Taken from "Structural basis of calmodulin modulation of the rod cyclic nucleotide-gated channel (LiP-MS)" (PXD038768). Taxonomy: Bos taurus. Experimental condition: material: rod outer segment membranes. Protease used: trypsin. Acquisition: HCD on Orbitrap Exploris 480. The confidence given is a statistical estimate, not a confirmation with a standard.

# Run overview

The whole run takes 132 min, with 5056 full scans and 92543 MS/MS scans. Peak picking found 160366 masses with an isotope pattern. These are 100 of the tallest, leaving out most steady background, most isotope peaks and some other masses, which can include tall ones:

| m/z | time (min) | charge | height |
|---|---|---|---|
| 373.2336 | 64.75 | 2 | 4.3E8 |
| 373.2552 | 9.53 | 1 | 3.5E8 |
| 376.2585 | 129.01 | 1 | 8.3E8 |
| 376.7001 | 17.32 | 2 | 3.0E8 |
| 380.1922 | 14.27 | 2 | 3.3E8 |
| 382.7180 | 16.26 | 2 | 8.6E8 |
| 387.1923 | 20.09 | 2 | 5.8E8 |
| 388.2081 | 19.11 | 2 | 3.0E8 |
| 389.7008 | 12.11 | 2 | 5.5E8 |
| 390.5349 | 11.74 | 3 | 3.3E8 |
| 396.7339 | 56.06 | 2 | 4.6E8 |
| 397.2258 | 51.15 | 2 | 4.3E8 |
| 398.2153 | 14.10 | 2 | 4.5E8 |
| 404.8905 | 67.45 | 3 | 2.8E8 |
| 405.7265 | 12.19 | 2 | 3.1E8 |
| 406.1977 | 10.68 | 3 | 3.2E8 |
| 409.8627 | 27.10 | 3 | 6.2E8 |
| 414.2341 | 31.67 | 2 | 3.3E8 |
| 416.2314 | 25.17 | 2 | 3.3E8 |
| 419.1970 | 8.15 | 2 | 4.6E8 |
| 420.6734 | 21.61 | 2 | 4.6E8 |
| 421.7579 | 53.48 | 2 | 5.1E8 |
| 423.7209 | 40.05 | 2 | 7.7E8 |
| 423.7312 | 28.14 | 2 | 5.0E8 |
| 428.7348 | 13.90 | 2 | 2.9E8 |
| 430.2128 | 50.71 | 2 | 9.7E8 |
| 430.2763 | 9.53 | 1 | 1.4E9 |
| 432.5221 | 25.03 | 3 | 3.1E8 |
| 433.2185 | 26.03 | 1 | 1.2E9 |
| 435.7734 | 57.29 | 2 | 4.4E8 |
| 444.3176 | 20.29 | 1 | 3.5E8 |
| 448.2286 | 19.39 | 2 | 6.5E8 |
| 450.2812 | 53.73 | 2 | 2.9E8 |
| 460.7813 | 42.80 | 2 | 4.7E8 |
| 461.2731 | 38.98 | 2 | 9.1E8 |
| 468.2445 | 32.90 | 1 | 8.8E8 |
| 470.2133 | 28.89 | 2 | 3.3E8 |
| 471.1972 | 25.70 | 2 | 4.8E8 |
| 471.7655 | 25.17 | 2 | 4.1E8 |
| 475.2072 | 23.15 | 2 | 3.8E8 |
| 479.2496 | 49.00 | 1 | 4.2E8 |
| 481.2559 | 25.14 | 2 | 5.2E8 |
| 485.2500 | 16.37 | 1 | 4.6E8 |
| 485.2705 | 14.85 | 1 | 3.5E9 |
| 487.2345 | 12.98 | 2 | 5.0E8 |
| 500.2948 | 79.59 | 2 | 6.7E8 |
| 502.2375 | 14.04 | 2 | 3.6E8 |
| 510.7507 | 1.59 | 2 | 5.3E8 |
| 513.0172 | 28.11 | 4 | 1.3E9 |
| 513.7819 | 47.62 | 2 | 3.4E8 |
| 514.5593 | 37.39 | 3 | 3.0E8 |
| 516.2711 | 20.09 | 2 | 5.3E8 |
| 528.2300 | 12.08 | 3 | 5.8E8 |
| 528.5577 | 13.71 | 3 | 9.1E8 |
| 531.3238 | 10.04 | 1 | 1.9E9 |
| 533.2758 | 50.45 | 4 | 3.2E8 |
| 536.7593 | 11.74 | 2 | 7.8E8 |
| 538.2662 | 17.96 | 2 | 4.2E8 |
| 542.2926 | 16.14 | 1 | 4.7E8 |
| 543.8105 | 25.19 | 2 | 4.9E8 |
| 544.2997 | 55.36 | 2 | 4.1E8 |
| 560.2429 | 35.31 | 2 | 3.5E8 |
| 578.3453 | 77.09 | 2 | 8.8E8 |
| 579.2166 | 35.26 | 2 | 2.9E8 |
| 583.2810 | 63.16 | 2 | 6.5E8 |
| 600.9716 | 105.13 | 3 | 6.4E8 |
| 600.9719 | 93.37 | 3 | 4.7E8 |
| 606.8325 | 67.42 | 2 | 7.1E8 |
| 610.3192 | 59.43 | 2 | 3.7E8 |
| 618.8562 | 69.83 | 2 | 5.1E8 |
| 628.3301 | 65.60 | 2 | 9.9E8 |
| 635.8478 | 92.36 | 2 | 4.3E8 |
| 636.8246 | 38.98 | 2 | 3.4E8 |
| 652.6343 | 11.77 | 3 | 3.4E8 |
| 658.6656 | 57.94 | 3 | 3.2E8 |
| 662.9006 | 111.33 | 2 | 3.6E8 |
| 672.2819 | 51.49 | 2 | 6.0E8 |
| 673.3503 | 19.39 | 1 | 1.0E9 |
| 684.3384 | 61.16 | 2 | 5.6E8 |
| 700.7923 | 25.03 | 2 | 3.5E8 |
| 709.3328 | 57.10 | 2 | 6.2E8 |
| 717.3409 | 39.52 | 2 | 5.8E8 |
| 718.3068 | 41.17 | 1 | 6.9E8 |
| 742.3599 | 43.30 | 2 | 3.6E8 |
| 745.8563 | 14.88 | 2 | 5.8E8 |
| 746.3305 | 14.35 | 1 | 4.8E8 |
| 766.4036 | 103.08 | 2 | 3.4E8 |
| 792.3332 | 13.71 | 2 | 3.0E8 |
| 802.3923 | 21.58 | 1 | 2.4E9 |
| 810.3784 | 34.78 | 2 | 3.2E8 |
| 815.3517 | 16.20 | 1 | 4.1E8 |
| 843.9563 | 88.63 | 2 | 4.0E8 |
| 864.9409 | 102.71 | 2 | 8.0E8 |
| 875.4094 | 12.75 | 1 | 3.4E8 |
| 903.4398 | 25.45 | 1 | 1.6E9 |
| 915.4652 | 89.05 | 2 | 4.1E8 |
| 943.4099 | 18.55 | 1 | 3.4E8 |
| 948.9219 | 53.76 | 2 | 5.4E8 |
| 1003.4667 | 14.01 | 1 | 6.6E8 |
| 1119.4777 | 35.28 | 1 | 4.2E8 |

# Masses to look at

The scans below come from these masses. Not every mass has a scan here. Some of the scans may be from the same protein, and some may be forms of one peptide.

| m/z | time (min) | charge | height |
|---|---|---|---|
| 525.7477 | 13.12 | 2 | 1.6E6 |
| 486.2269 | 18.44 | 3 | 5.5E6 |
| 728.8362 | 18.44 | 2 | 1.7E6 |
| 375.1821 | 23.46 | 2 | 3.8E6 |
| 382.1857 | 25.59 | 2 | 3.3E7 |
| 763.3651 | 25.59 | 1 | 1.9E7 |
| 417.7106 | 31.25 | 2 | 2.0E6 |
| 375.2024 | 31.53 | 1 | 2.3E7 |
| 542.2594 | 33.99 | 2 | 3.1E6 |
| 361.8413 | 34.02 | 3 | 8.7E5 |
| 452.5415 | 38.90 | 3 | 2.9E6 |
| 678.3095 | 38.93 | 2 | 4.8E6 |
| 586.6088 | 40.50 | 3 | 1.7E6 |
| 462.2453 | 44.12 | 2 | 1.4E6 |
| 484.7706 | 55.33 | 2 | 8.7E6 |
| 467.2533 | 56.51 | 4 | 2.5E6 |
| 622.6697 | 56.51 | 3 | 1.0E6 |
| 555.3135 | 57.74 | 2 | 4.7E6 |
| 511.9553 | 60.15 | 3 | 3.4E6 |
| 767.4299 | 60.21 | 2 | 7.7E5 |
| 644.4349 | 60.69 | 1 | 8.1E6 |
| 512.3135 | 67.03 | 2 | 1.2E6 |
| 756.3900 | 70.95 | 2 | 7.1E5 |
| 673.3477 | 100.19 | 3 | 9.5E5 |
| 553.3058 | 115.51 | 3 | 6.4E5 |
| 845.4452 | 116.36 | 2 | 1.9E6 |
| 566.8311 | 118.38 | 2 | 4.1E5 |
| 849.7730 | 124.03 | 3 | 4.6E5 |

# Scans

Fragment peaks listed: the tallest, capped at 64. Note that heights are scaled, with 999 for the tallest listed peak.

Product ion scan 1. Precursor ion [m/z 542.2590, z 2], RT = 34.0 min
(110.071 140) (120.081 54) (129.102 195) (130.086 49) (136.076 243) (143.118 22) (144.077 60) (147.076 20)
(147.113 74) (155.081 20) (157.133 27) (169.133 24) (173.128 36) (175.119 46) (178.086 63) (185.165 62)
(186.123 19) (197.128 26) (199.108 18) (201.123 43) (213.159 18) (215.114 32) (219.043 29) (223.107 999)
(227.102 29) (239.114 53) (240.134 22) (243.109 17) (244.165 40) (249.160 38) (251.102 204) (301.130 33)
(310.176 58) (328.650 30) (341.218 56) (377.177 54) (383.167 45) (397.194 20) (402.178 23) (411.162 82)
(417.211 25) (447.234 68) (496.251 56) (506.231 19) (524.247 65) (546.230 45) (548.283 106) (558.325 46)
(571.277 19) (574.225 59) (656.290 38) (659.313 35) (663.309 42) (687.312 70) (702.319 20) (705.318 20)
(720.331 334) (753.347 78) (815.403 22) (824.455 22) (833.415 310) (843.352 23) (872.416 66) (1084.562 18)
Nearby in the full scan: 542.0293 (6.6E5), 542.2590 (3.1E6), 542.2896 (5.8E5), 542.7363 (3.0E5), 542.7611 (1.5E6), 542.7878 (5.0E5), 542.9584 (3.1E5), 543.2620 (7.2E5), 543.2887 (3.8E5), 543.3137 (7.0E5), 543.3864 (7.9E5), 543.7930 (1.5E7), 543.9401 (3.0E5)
Interpretation: SYLGDTHYK
Probability: 99%
Protein: Calcium-transporting ATPase (ATP2B3, F1MS16)
Peaks accounted for: 110.071 imm. H; 129.102 y1-18; 130.086 y1-17; 136.076 imm. Y; 147.113 y1; 223.107 a2; 239.114 TH internal; 251.102 b2; 301.130 HY internal; 310.176 y2; 402.178 THY internal; 411.162 GDTH internal; 417.211 y7(2+); 447.234 y3; 548.283 y4; 663.309 y5; 702.319 y6-18; 720.331 y6; 815.403 y7-18; 833.415 y7

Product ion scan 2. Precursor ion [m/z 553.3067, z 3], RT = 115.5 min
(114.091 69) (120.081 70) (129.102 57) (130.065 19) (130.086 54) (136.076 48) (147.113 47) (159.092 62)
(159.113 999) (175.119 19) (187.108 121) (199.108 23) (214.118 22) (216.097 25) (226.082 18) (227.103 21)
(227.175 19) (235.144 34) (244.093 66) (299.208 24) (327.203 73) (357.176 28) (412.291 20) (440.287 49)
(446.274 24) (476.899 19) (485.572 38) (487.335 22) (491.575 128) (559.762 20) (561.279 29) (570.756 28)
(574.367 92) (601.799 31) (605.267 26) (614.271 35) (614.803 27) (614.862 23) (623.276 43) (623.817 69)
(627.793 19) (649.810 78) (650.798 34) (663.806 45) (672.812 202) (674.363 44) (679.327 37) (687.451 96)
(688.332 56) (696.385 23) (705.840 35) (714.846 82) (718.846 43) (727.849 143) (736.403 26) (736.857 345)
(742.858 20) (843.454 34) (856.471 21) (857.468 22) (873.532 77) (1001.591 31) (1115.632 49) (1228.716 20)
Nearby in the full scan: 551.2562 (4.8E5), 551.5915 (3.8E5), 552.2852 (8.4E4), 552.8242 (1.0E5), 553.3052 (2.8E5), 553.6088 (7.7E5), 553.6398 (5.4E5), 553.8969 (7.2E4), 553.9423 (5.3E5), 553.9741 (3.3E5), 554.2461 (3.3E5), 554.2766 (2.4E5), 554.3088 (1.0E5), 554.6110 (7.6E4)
Interpretation: SVNELNQWLSALRK
Probability: 99%
Protein: Ras GTPase-activating protein 4B (RASA4B, A0A3Q1MDD9)
Peaks accounted for: 129.102 y1-18; 130.086 y1-17; 147.113 y1; 159.092 imm. W; 159.113 a2; 187.108 b2; 214.118 VN internal; 216.097 NE-28 internal; 226.082 NE-18 internal; 244.093 NE internal; 357.176 NEL internal; 487.335 y4; 574.367 y5; 614.862 y10(2+); 687.451 y6; 736.403 y12(2+); 873.532 y7; 1001.591 y8; 1115.632 y9; 1228.716 y10

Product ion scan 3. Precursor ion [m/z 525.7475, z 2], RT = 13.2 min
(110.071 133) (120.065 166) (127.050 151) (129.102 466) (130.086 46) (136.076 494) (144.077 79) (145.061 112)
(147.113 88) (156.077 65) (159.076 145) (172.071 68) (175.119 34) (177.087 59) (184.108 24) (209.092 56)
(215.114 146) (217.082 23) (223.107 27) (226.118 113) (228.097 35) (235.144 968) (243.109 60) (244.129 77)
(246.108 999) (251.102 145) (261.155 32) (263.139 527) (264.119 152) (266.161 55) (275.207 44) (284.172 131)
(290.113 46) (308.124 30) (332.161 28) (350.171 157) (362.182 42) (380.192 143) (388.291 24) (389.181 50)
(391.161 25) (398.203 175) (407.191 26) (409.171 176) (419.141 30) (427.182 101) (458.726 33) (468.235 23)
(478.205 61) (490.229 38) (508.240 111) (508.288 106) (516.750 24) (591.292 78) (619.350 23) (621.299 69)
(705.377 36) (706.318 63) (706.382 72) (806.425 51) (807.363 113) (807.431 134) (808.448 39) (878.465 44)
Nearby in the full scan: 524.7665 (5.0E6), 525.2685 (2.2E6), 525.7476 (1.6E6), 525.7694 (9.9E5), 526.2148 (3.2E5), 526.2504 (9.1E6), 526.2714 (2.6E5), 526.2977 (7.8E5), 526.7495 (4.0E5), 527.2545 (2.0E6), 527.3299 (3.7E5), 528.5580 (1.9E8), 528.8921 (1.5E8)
Interpretation: DKTDLGC[Carbamidomethyl]NK
Probability: 90%
Protein: Ras GTPase-activating protein 4B (RASA4B, A0A3Q1MDD9)
Peaks accounted for: 129.102 y1-18; 130.086 y1-17; 147.113 y1; 226.118 b2-18; 244.129 b2; 261.155 y2; 468.235 y8(2+); 478.205 y4; 591.292 y5; 706.318 y6; 807.363 y7

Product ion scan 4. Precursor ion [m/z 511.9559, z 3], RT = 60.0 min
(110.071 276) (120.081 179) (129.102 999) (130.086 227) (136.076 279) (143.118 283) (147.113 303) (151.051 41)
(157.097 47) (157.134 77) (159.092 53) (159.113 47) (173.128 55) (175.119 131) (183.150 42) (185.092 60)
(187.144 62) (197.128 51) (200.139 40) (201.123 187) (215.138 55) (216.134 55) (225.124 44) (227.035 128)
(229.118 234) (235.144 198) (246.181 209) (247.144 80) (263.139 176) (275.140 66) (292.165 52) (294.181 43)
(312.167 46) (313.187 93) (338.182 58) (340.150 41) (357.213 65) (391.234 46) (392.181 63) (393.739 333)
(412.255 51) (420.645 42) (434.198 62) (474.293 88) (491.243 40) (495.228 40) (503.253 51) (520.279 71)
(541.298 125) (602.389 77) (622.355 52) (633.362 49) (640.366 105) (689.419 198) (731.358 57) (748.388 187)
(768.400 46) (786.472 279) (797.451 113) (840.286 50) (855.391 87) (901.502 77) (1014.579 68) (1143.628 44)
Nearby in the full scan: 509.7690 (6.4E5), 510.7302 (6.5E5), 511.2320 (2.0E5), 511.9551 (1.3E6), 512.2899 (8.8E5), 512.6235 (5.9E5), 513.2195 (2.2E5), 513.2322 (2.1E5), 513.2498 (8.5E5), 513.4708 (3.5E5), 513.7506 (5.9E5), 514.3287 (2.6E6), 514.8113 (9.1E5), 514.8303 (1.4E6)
Interpretation: KYVELDPSKVEVK
Probability: 99%
Protein: Ras GTPase-activating protein 4B (RASA4B, A0A3Q1MDD9)
Peaks accounted for: 129.102 y1-18; 130.086 y1-17; 136.076 imm. Y; 147.113 y1; 246.181 y2; 275.140 b2-17; 292.165 b2; 313.187 PSK internal; 357.213 y3-18; 391.234 b3; 392.181 YVE internal; 393.739 y7(2+); 412.255 PSKV internal; 474.293 y4; 503.253 b4-17; 520.279 b4; 541.298 PSKVE internal; 602.389 y5; 633.362 b5; 640.366 PSKVEV internal; 689.419 y6; 731.358 b6-17; 748.388 b6; 786.472 y7; 901.502 y8; 1014.579 y9; 1143.628 y10

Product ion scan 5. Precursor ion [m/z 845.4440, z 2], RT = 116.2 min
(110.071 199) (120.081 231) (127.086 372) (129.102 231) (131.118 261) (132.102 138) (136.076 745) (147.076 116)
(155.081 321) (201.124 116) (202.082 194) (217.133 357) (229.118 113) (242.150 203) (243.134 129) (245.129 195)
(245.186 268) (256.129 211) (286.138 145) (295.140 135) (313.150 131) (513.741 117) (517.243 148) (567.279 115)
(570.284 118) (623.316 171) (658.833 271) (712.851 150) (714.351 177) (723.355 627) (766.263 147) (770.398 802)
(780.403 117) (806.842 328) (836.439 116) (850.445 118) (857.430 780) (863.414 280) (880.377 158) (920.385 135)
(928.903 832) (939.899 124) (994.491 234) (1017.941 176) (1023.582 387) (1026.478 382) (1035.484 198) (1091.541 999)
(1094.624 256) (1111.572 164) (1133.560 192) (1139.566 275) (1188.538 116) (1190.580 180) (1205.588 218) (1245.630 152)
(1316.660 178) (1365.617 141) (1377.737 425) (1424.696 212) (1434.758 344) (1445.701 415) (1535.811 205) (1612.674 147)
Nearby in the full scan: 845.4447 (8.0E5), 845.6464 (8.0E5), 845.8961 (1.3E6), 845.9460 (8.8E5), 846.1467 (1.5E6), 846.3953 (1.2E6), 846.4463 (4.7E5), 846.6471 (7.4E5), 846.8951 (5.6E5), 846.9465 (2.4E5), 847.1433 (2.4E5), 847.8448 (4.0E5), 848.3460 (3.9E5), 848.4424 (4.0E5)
Interpretation: GPTGPGEAPRDPLAELL
Probability: 99%
Protein: Ras GTPase-activating protein 4B (RASA4B, A0A3Q1MDD9)
Peaks accounted for: 127.086 a2; 132.102 y1; 155.081 b2; 245.186 y2; 256.129 b3; 295.140 b4-18; 313.150 b4; 623.316 b13(2+); 658.833 b14(2+); 714.351 b15-18(2+); 723.355 b15(2+); 836.439 parent-18(2+); 1023.582 y9; 1035.484 b11; 1094.624 y10; 1245.630 b13; 1316.660 b14; 1377.737 y13; 1434.758 y14; 1445.701 b15; 1535.811 y15

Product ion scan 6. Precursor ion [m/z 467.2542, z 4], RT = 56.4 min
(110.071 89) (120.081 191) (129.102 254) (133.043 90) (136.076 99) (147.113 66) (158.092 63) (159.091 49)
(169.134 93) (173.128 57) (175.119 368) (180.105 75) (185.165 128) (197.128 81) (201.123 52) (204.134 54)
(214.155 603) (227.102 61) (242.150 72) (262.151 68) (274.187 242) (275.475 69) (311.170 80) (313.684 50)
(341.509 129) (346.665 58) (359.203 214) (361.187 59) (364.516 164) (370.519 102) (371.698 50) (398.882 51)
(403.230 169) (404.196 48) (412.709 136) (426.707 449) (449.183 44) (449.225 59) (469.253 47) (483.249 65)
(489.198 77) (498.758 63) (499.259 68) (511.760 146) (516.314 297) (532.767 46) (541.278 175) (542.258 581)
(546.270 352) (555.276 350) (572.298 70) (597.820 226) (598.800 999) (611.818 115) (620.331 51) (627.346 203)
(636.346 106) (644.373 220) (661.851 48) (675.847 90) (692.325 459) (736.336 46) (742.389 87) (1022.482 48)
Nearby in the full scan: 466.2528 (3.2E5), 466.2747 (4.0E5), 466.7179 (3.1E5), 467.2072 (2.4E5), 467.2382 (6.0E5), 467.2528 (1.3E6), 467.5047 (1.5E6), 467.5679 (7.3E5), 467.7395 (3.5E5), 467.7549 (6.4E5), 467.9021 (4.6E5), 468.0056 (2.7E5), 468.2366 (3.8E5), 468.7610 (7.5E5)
Interpretation: SRREEGHLGSLQLEVR
Probability: 99%
Protein: Ras GTPase-activating protein 4B (RASA4B, A0A3Q1MDD9)
Peaks accounted for: 110.071 imm. H; 158.092 y1-17; 175.119 y1; 274.187 y2; 313.684 y5-18(2+); 341.509 b9(3+); 370.519 b10(3+); 403.230 y3; 426.707 b7(2+); 483.249 b8(2+); 511.760 b9(2+); 516.314 y4; 546.270 b10-18(2+); 555.276 b10(2+); 611.818 b11(2+); 627.346 y5-17; 644.373 y5; 675.847 b12(2+)

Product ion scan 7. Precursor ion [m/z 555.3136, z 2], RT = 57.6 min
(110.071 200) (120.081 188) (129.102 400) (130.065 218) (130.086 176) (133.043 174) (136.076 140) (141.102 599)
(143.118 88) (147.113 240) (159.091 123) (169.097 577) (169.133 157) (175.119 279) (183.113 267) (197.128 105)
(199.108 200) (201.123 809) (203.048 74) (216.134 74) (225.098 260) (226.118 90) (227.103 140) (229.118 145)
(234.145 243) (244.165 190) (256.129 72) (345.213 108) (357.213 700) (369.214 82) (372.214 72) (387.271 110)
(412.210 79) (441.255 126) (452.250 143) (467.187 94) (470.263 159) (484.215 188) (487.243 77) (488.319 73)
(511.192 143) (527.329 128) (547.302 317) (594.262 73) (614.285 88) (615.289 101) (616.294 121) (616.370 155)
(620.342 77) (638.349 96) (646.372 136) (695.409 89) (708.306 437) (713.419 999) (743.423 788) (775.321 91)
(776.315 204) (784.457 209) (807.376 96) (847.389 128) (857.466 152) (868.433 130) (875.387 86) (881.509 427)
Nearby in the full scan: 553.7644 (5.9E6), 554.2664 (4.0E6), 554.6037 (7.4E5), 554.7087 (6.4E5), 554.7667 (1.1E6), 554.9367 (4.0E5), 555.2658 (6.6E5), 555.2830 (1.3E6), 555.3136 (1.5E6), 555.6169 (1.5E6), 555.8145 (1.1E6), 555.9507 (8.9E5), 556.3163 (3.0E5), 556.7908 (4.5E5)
Interpretation: EVPAPSALTPK
Probability: 99%
Protein: Calcium-transporting ATPase (ATP2B3, F1MS16)
Peaks accounted for: 129.102 y1-18; 130.086 y1-17; 147.113 y1; 201.123 a2; 229.118 b2; 244.165 y2; 256.129 APS internal; 345.213 y3; 357.213 y7(2+); 369.214 PSAL internal; 441.255 y9(2+); 470.263 PSALT internal; 616.370 y6; 695.409 y7-18; 713.419 y7; 784.457 y8; 881.509 y9

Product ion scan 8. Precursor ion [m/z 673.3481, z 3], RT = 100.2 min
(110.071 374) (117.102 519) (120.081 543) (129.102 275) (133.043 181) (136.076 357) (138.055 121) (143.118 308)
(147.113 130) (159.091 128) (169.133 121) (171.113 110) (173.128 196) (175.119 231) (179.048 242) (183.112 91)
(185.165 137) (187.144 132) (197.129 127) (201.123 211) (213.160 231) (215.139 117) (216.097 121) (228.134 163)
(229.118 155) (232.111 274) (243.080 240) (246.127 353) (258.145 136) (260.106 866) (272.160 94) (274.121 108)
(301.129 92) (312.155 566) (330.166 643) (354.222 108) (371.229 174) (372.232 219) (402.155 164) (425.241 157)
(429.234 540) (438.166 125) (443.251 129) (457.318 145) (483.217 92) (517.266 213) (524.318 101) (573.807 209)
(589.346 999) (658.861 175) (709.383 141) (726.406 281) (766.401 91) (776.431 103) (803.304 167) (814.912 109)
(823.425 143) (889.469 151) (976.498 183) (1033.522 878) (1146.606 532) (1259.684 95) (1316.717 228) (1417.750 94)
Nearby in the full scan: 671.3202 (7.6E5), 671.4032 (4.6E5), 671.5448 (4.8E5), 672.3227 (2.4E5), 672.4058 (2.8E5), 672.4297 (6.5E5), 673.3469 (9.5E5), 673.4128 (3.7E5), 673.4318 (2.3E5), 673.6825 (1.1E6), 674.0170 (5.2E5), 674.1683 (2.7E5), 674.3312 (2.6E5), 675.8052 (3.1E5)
Interpretation: VC[Carbamidomethyl]INNTGLLGSYHPGIFR
Probability: 99%
Protein: Ras GTPase-activating protein 4B (RASA4B, A0A3Q1MDD9)
Peaks accounted for: 110.071 imm. H; 120.081 imm. F; 133.043 imm. C(cam); 136.076 imm. Y; 143.118 GL-28 internal; 171.113 GL internal; 175.119 y1; 216.097 NT internal; 228.134 IN internal; 232.111 a2; 246.127 C[Carbamidomethyl]I-28 internal; 258.145 LGS internal; 260.106 b2; 272.160 TGL internal; 274.121 C[Carbamidomethyl]I internal; 301.129 YH internal; 371.229 LLGS internal; 517.266 y9(2+); 573.807 y10(2+); 589.346 y5; 658.861 y12(2+); 709.383 y13(2+); 726.406 y6; 766.401 y14(2+); 814.912 y15-17(2+); 823.425 y15(2+); 889.469 y7; 976.498 y8; 1033.522 y9; 1146.606 y10; 1259.684 y11; 1316.717 y12; 1417.750 y13

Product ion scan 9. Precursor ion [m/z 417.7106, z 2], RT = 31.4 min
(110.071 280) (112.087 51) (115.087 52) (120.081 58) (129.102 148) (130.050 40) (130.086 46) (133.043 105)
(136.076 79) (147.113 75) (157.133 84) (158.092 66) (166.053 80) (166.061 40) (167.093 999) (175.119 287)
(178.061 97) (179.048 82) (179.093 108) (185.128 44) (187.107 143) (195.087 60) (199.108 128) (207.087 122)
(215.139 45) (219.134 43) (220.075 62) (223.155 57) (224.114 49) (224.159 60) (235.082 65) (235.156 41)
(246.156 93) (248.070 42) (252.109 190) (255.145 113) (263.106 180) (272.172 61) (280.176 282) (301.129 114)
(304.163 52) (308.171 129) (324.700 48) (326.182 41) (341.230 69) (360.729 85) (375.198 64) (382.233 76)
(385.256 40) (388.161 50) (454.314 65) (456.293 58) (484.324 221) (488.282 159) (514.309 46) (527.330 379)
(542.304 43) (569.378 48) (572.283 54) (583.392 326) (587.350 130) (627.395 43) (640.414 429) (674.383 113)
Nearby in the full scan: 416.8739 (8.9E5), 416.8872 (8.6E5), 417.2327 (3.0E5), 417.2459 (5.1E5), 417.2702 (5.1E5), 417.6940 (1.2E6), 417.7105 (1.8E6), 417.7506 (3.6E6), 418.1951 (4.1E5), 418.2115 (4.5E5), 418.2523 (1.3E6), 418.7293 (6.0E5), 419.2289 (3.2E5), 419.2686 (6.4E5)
Interpretation: C[Carbamidomethyl]SVLEAR
Probability: 90%
Protein: Ras GTPase-activating protein 4B (RASA4B, A0A3Q1MDD9)
Peaks accounted for: 112.087 imm. R-17; 133.043 a1; 158.092 y1-17; 175.119 y1; 220.075 a2; 246.156 y2; 248.070 b2; 375.198 y3; 488.282 y4; 587.350 y5; 674.383 y6

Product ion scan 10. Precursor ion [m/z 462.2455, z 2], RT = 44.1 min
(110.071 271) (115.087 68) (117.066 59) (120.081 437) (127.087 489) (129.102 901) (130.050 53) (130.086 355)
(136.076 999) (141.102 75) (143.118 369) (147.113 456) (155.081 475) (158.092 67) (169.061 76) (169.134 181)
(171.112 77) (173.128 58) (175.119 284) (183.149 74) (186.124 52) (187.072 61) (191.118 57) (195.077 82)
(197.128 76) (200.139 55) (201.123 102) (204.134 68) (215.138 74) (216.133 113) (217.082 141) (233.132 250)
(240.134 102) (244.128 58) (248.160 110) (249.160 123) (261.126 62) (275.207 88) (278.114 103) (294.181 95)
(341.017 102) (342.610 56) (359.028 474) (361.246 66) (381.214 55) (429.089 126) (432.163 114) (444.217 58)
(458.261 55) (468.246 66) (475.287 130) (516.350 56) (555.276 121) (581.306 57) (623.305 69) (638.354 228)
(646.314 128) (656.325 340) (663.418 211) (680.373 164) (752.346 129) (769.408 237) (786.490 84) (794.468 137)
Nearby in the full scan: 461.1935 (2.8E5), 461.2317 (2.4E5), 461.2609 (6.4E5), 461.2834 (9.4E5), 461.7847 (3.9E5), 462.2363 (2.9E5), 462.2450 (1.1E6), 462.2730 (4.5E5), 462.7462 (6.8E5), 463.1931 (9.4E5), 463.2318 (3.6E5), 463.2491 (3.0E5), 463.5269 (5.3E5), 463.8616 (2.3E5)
Interpretation: GPLTSSSFK
Probability: 99%
Protein: Ras GTPase-activating protein 4B (RASA4B, A0A3Q1MDD9)
Peaks accounted for: 120.081 imm. F; 127.087 a2; 129.102 y1-18; 130.086 y1-17; 147.113 y1; 155.081 b2; 294.181 y2; 381.214 y3; 468.246 y4; 555.276 y5; 656.325 y6; 769.408 y7

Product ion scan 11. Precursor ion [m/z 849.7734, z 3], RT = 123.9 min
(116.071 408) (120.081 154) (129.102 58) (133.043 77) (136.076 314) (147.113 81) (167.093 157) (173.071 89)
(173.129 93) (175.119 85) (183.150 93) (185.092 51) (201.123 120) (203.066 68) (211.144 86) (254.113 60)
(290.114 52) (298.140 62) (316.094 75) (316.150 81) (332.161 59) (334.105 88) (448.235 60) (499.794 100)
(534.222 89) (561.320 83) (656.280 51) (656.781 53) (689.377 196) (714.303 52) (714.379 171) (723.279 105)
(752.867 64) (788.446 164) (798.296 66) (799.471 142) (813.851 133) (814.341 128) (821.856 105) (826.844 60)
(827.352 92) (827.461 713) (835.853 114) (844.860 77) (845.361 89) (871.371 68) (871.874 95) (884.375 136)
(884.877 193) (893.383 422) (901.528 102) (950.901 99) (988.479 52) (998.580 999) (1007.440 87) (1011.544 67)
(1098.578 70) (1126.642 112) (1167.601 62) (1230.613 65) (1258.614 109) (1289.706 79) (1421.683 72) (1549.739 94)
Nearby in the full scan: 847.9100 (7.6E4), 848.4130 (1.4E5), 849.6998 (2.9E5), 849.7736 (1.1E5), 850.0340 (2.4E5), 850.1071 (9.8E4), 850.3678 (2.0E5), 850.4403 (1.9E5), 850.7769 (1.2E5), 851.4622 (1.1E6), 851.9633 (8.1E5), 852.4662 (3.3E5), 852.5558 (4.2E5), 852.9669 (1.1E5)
Interpretation: LRDETVLPSSC[Carbamidomethyl]YQPLVQLLC[Carbamidomethyl]R
Probability: 99%
Protein: Ras GTPase-activating protein 4B (RASA4B, A0A3Q1MDD9)
Peaks accounted for: 133.043 imm. C(cam); 136.076 imm. Y; 173.129 TV-28 internal; 175.119 y1; 183.150 LP-28 internal; 185.092 PS internal; 201.123 TV internal; 211.144 LP internal; 448.235 y3; 499.794 y8(2+); 561.320 y4; 689.377 y5; 714.379 b6; 723.279 PSSC[Carbamidomethyl]YQ internal; 788.446 y6; 799.471 a7; 827.461 b7; 901.528 y7; 998.580 y8; 1011.544 b9; 1098.578 b10; 1126.642 y9; 1230.613 a11; 1258.614 b11; 1289.706 y10; 1421.683 b12; 1549.739 b13

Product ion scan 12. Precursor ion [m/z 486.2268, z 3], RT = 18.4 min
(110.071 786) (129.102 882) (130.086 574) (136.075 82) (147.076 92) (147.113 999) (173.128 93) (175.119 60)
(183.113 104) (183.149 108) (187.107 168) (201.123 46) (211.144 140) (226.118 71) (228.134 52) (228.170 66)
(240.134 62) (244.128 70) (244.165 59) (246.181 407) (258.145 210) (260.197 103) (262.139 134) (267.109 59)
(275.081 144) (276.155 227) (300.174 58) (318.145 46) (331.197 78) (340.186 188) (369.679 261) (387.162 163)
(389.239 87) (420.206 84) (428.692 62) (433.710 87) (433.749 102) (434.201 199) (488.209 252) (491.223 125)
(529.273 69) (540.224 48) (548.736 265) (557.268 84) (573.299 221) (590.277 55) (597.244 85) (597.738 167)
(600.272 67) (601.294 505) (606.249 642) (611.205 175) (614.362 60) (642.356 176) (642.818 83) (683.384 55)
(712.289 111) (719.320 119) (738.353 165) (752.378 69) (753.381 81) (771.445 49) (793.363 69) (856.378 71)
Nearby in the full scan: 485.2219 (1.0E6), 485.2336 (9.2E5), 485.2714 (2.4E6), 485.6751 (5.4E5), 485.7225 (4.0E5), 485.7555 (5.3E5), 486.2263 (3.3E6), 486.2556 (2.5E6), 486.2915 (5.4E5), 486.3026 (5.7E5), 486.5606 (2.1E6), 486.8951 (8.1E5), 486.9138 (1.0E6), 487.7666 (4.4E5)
Interpretation: RDDTIHENDDVK
Probability: 99%
Protein: Cytochrome b-c1 complex subunit 7 (UQCRB, P00129)
Peaks accounted for: 110.071 imm. H; 129.102 y1-18; 130.086 y1-17; 147.113 y1; 228.170 y2-18; 246.181 y2; 267.109 HE internal; 369.679 b6(2+); 387.162 b3; 428.692 y7(2+); 434.201 b7(2+); 488.209 b4; 491.223 b8(2+); 540.224 b9-17(2+); 548.736 b9(2+); 573.299 a5; 590.277 y5; 597.244 b10-18(2+); 597.738 b10-17(2+); 601.294 b5; 606.249 b10(2+); 719.320 y6; 738.353 b6; 856.378 y7

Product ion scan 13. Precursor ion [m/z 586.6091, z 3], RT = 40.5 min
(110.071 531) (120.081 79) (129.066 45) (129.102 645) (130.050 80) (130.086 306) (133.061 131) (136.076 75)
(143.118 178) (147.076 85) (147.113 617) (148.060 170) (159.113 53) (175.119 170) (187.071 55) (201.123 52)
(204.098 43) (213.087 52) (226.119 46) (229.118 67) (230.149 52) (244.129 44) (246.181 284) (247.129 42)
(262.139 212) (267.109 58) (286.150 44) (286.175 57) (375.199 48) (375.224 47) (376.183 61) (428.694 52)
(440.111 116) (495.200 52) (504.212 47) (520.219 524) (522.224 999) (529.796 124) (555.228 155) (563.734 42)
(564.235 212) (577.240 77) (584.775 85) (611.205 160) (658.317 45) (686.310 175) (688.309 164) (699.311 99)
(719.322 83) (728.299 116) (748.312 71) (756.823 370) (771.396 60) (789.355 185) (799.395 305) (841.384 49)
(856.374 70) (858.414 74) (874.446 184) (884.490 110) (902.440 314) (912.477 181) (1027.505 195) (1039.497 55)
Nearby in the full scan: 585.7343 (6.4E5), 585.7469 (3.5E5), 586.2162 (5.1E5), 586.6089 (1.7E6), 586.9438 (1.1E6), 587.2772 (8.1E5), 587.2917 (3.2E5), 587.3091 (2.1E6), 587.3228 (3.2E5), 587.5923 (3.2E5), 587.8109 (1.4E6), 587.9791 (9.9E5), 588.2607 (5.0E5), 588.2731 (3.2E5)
Compared with scan 12, this peptide measures about 301.15 Da heavier. Shared peaks include scan 12's y1, y2, y6, y7 and y7(2+). Shifted by that mass, divided by the ion's charge: scan 12's b3 to 688.309 (b6 here), b4 to 789.355 (b7 here), b5 to 902.440 (b8 here), b6 to 1039.497 (b9 here), b7(2+) to 584.775 (b10(2+) here).
Interpretation: GLMRDDTIHENDDVK
Probability: 99%
Protein: Cytochrome b-c1 complex subunit 7 (UQCRB, P00129)
Peaks accounted for: 110.071 imm. H; 129.102 y1-18; 130.086 y1-17; 143.118 a2; 147.113 y1; 246.181 y2; 428.694 y7(2+); 584.775 b10(2+); 688.309 b6; 699.311 b12(2+); 719.322 y6; 748.312 b13-17(2+); 756.823 b13(2+); 789.355 b7; 856.374 y7; 874.446 a8; 902.440 b8; 1039.497 b9

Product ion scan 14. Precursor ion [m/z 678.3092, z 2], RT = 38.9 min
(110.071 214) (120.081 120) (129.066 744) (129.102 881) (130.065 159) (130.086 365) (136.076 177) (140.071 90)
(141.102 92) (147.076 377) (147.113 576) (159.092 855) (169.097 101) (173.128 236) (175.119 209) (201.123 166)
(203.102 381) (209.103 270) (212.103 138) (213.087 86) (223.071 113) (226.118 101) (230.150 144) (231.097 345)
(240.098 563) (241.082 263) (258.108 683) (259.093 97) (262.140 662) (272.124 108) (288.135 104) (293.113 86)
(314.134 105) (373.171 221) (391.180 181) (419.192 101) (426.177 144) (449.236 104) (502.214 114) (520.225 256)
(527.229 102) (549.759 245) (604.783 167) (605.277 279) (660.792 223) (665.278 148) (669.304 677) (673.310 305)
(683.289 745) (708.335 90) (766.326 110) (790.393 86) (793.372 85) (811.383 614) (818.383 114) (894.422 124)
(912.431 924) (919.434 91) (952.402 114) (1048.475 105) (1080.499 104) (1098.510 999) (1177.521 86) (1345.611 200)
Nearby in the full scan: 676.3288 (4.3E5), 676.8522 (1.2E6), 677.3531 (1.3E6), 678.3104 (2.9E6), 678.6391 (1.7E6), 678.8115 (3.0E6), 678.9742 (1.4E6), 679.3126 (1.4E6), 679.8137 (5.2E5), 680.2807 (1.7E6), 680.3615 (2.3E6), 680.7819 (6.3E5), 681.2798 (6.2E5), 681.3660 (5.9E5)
Interpretation: EQWTKYEEDK
Probability: 99%
Protein: Cytochrome b-c1 complex subunit 7 (UQCRB, P00129)
Peaks accounted for: 129.102 y1-18; 130.086 y1-17; 136.076 imm. Y; 147.113 y1; 159.092 imm. W; 230.150 TK internal; 231.097 EE-28 internal; 240.098 b2-18; 241.082 b2-17; 258.108 b2; 259.093 EE internal; 262.140 y2; 288.135 WT internal; 293.113 YE internal; 373.171 y3-18; 391.180 y3; 426.177 b3-18; 502.214 y4-18; 520.225 y4; 527.229 b4-18; 549.759 y8(2+); 604.783 y9-18(2+); 605.277 y9-17(2+); 665.278 y5-18; 669.304 parent-18(2+); 683.289 y5; 793.372 y6-18; 811.383 y6; 818.383 b6-18; 894.422 y7-18; 912.431 y7; 1080.499 y8-18; 1098.510 y8

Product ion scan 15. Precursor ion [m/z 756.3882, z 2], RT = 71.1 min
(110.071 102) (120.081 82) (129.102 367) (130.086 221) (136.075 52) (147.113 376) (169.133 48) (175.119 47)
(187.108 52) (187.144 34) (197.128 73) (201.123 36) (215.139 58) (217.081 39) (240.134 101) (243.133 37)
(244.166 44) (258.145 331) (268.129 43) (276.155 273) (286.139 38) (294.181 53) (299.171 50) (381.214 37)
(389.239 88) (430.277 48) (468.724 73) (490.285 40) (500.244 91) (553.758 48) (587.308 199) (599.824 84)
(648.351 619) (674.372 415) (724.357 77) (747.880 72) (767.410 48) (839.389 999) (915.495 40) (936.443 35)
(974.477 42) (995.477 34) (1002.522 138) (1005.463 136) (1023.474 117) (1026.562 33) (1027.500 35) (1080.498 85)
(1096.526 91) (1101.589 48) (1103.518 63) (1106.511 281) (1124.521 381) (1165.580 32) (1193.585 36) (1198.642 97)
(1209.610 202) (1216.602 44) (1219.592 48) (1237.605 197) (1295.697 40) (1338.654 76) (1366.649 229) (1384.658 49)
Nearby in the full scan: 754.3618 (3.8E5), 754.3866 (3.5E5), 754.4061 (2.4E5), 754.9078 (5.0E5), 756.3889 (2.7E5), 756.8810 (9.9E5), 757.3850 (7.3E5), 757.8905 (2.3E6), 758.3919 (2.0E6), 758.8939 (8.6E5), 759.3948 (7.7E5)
Interpretation: SEPPVSEQLDVVGR
Probability: 99%
Protein: Phosphofurin acidic cluster sorting protein 1 (PACS1, A0AAA9TF84)
Peaks accounted for: 175.119 y1; 217.081 b2; 286.139 a3; 430.277 y4; 599.824 y11(2+); 648.351 y12(2+); 747.880 parent-17(2+); 915.495 y8; 1002.522 y9; 1101.589 y10; 1198.642 y11; 1295.697 y12

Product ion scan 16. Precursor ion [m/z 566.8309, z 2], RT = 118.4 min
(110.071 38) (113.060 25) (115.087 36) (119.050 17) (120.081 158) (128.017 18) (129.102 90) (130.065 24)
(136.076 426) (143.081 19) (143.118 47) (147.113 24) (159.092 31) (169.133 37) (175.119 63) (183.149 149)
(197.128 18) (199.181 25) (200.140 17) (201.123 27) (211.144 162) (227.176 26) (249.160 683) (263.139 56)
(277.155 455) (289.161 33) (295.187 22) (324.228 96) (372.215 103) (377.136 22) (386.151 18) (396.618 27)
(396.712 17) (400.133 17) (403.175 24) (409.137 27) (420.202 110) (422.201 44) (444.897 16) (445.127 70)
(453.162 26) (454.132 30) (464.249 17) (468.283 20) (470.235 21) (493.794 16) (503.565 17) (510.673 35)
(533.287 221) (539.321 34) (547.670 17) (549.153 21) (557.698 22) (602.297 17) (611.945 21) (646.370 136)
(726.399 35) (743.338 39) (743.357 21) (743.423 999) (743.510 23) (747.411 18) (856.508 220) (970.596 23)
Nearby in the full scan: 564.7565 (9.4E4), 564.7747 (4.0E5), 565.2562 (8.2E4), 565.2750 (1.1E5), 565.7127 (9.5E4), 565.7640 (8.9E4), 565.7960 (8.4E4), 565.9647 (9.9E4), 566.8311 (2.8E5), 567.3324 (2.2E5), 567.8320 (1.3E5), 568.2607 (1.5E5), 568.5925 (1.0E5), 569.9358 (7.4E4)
Interpretation: YLLPLIMGGR
Probability: 99%
Protein: Peroxisomal membrane protein PEX14 (PEX14, A0AAA9S740)
Peaks accounted for: 136.076 imm. Y; 175.119 y1; 183.149 LP-28 internal; 199.181 LL-28 internal; 211.144 LP internal; 227.176 LL internal; 249.160 a2; 277.155 b2; 289.161 y3; 324.228 LLP internal; 372.215 y7(2+); 403.175 y4-17; 420.202 y4; 533.287 y5; 646.370 y6; 726.399 y7-17; 743.423 y7; 856.508 y8

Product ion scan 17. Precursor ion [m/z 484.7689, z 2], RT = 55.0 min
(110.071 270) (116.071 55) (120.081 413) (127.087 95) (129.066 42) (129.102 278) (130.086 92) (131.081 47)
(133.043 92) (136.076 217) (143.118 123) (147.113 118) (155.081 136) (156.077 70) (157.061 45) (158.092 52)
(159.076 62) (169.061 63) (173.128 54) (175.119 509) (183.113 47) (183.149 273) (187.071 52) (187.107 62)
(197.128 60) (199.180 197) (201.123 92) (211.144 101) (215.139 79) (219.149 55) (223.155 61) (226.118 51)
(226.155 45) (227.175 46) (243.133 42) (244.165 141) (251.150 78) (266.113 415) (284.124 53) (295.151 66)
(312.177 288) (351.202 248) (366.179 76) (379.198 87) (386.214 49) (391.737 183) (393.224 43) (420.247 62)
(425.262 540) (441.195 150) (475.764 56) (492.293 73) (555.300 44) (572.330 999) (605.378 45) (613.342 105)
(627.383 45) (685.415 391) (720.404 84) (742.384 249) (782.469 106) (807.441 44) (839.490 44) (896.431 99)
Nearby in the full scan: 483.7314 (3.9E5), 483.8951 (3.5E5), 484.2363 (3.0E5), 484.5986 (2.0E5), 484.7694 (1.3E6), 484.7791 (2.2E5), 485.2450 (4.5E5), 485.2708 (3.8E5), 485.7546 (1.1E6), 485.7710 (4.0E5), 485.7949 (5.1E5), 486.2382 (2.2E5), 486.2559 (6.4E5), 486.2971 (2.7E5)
Interpretation: EGPLFIHR
Probability: 99%
Protein: Ras GTPase-activating protein 4B (RASA4B, A0A3Q1MDD9)
Peaks accounted for: 110.071 imm. H; 120.081 imm. F; 127.087 GP-28 internal; 155.081 GP internal; 158.092 y1-17; 159.076 a2; 169.061 b2-18; 175.119 y1; 183.149 PL-28 internal; 187.071 b2; 211.144 PL internal; 223.155 IH-28 internal; 251.150 IH internal; 266.113 b3-18; 284.124 b3; 295.151 y2-17; 312.177 y2; 379.198 b4-18; 391.737 y6(2+); 420.247 y7(2+); 425.262 y3; 475.764 parent-18(2+); 555.300 y4-17; 572.330 y4; 685.415 y5; 782.469 y6; 839.490 y7

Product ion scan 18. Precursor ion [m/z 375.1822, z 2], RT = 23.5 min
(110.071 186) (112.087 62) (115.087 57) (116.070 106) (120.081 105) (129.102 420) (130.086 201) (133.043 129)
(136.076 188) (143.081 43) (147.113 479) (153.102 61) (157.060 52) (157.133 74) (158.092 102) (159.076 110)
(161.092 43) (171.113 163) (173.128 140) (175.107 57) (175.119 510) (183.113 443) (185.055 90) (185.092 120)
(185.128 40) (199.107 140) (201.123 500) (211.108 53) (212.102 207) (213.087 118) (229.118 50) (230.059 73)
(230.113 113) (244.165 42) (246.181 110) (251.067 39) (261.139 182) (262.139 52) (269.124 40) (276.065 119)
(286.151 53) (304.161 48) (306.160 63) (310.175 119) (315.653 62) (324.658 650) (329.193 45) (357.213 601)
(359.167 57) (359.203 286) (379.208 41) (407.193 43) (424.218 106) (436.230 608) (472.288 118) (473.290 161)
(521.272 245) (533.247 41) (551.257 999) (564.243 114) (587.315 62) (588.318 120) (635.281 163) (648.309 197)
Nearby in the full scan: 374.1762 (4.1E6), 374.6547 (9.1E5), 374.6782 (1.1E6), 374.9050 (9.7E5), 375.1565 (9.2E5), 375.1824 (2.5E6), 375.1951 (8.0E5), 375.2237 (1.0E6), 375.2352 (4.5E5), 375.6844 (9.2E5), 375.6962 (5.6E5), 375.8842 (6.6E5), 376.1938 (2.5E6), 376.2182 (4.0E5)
Interpretation: TPDGGFR
Probability: 85%
Protein: Calcium-transporting ATPase (ATP2B3, F1MS16)
Peaks accounted for: 112.087 imm. R-17; 120.081 imm. F; 158.092 y1-17; 171.113 a2; 175.119 y1; 199.107 b2; 315.653 y6-18(2+); 324.658 y6(2+); 379.208 y3; 436.230 y4; 533.247 y5-18; 551.257 y5; 648.309 y6

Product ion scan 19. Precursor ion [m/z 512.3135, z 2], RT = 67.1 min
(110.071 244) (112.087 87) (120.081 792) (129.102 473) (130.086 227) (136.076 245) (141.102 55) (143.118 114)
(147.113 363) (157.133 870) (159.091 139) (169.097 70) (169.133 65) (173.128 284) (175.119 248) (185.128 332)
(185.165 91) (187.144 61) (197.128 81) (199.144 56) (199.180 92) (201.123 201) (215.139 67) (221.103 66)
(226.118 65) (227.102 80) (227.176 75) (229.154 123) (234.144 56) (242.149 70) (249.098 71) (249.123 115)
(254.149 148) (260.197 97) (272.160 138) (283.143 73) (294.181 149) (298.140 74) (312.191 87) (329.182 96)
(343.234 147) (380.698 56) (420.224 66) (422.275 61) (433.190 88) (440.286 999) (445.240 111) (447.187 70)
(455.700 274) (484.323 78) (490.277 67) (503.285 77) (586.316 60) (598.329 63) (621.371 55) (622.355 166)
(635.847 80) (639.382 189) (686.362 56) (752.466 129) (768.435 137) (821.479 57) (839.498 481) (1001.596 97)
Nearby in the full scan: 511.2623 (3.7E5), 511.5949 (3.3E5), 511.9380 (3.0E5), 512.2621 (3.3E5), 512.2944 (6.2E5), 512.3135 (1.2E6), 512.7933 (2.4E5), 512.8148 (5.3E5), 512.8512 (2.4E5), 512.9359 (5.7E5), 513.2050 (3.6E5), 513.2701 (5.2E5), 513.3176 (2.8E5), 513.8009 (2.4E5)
Interpretation: ALSLQAPPVK
Probability: 99%
Protein: Ras GTPase-activating protein 4B (RASA4B, A0A3Q1MDD9)
Peaks accounted for: 129.102 y1-18; 130.086 y1-17; 141.102 AP-28 internal; 147.113 y1; 157.133 a2; 169.097 AP internal; 169.133 PV-28 internal; 173.128 LS-28 internal; 185.128 b2; 197.128 PV internal; 201.123 LS internal; 229.154 y2-17; 242.149 LQ internal; 254.149 b3-18; 272.160 b3; 294.181 PPV internal; 329.182 SLQ internal; 343.234 y3; 422.275 y4-18; 440.286 y4; 622.355 y6-17; 639.382 y6; 752.466 y7; 839.498 y8

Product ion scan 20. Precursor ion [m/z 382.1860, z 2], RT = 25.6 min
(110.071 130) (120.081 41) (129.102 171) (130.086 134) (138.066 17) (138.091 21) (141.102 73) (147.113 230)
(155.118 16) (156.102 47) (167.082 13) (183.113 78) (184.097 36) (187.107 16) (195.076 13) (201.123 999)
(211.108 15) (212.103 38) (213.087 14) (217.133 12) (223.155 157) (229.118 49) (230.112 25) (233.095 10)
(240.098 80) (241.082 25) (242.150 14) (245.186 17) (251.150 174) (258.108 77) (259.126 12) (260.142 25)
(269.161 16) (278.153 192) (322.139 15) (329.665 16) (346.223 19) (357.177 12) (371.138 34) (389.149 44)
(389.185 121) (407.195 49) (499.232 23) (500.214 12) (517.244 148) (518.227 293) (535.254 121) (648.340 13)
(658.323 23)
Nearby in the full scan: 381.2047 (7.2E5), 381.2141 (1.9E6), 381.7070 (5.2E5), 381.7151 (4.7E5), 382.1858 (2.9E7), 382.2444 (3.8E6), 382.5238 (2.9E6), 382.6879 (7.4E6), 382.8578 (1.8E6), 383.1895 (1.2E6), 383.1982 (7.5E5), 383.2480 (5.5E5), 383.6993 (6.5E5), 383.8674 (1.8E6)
Interpretation: DAAVEMK
Probability: 98%
Protein: Drebrin (DBN1, A0A3S5ZP47)
Peaks accounted for: 129.102 y1-18; 130.086 y1-17; 147.113 y1; 230.112 a3; 240.098 b3-18; 242.150 AAV internal; 258.108 b3; 260.142 y2-18; 278.153 y2; 357.177 b4; 389.185 y3-18; 407.195 y3; 648.340 y6

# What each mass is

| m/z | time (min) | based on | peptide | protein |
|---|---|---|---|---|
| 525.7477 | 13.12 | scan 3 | DKTDLGC[Carbamidomethyl]NK | RASA4B |
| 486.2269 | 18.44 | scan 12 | RDDTIHENDDVK | UQCRB |
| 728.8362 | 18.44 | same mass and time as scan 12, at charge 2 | RDDTIHENDDVK | UQCRB |
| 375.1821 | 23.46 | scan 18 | TPDGGFR | ATP2B3 |
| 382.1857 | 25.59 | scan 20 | DAAVEMK | DBN1 |
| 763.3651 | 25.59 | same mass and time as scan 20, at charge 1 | DAAVEMK | DBN1 |
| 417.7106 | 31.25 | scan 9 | C[Carbamidomethyl]SVLEAR | RASA4B |
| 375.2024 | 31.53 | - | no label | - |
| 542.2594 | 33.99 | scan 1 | SYLGDTHYK | ATP2B3 |
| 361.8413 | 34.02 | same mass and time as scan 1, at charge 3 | SYLGDTHYK | ATP2B3 |
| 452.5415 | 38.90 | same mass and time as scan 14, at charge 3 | EQWTKYEEDK | UQCRB |
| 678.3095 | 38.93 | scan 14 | EQWTKYEEDK | UQCRB |
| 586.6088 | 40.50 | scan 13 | GLMRDDTIHENDDVK | UQCRB |
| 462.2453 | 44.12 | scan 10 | GPLTSSSFK | RASA4B |
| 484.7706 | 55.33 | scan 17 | EGPLFIHR | RASA4B |
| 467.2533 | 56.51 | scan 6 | SRREEGHLGSLQLEVR | RASA4B |
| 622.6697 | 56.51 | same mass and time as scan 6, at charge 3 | SRREEGHLGSLQLEVR | RASA4B |
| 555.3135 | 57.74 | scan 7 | EVPAPSALTPK | ATP2B3 |
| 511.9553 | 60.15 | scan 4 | KYVELDPSKVEVK | RASA4B |
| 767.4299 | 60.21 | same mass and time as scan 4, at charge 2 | KYVELDPSKVEVK | RASA4B |
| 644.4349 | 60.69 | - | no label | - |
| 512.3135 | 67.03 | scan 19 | ALSLQAPPVK | RASA4B |
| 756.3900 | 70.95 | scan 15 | SEPPVSEQLDVVGR | PACS1 |
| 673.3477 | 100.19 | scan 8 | VC[Carbamidomethyl]INNTGLLGSYHPGIFR | RASA4B |
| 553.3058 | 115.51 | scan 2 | SVNELNQWLSALRK | RASA4B |
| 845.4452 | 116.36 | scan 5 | GPTGPGEAPRDPLAELL | RASA4B |
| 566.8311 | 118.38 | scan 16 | YLLPLIMGGR | PEX14 |
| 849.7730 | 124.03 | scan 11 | LRDETVLPSSC[Carbamidomethyl]YQPLVQLLC[Carbamidomethyl]R | RASA4B |

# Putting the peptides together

- Scans 1, 7 and 18: 3 peptides of Calcium-transporting ATPase (ATP2B3, F1MS16). These scans cover residues 488-507 and 589-595 of its 1220 residues.
- Scans 2, 3, 4, 5, 6, 8, 9, 10, 11, 17 and 19: 11 peptides of Ras GTPase-activating protein 4B (RASA4B, A0A3Q1MDD9). These scans cover residues 137-143, 241-277, 379-391, 555-572, 577-585, 652-683, 694-702 and 752-768 of its 797 residues.
- Scans 12, 13 and 14: 3 peptides of Cytochrome b-c1 complex subunit 7 (UQCRB, P00129). These scans cover residues 31-45 and 79-88 of its 111 residues.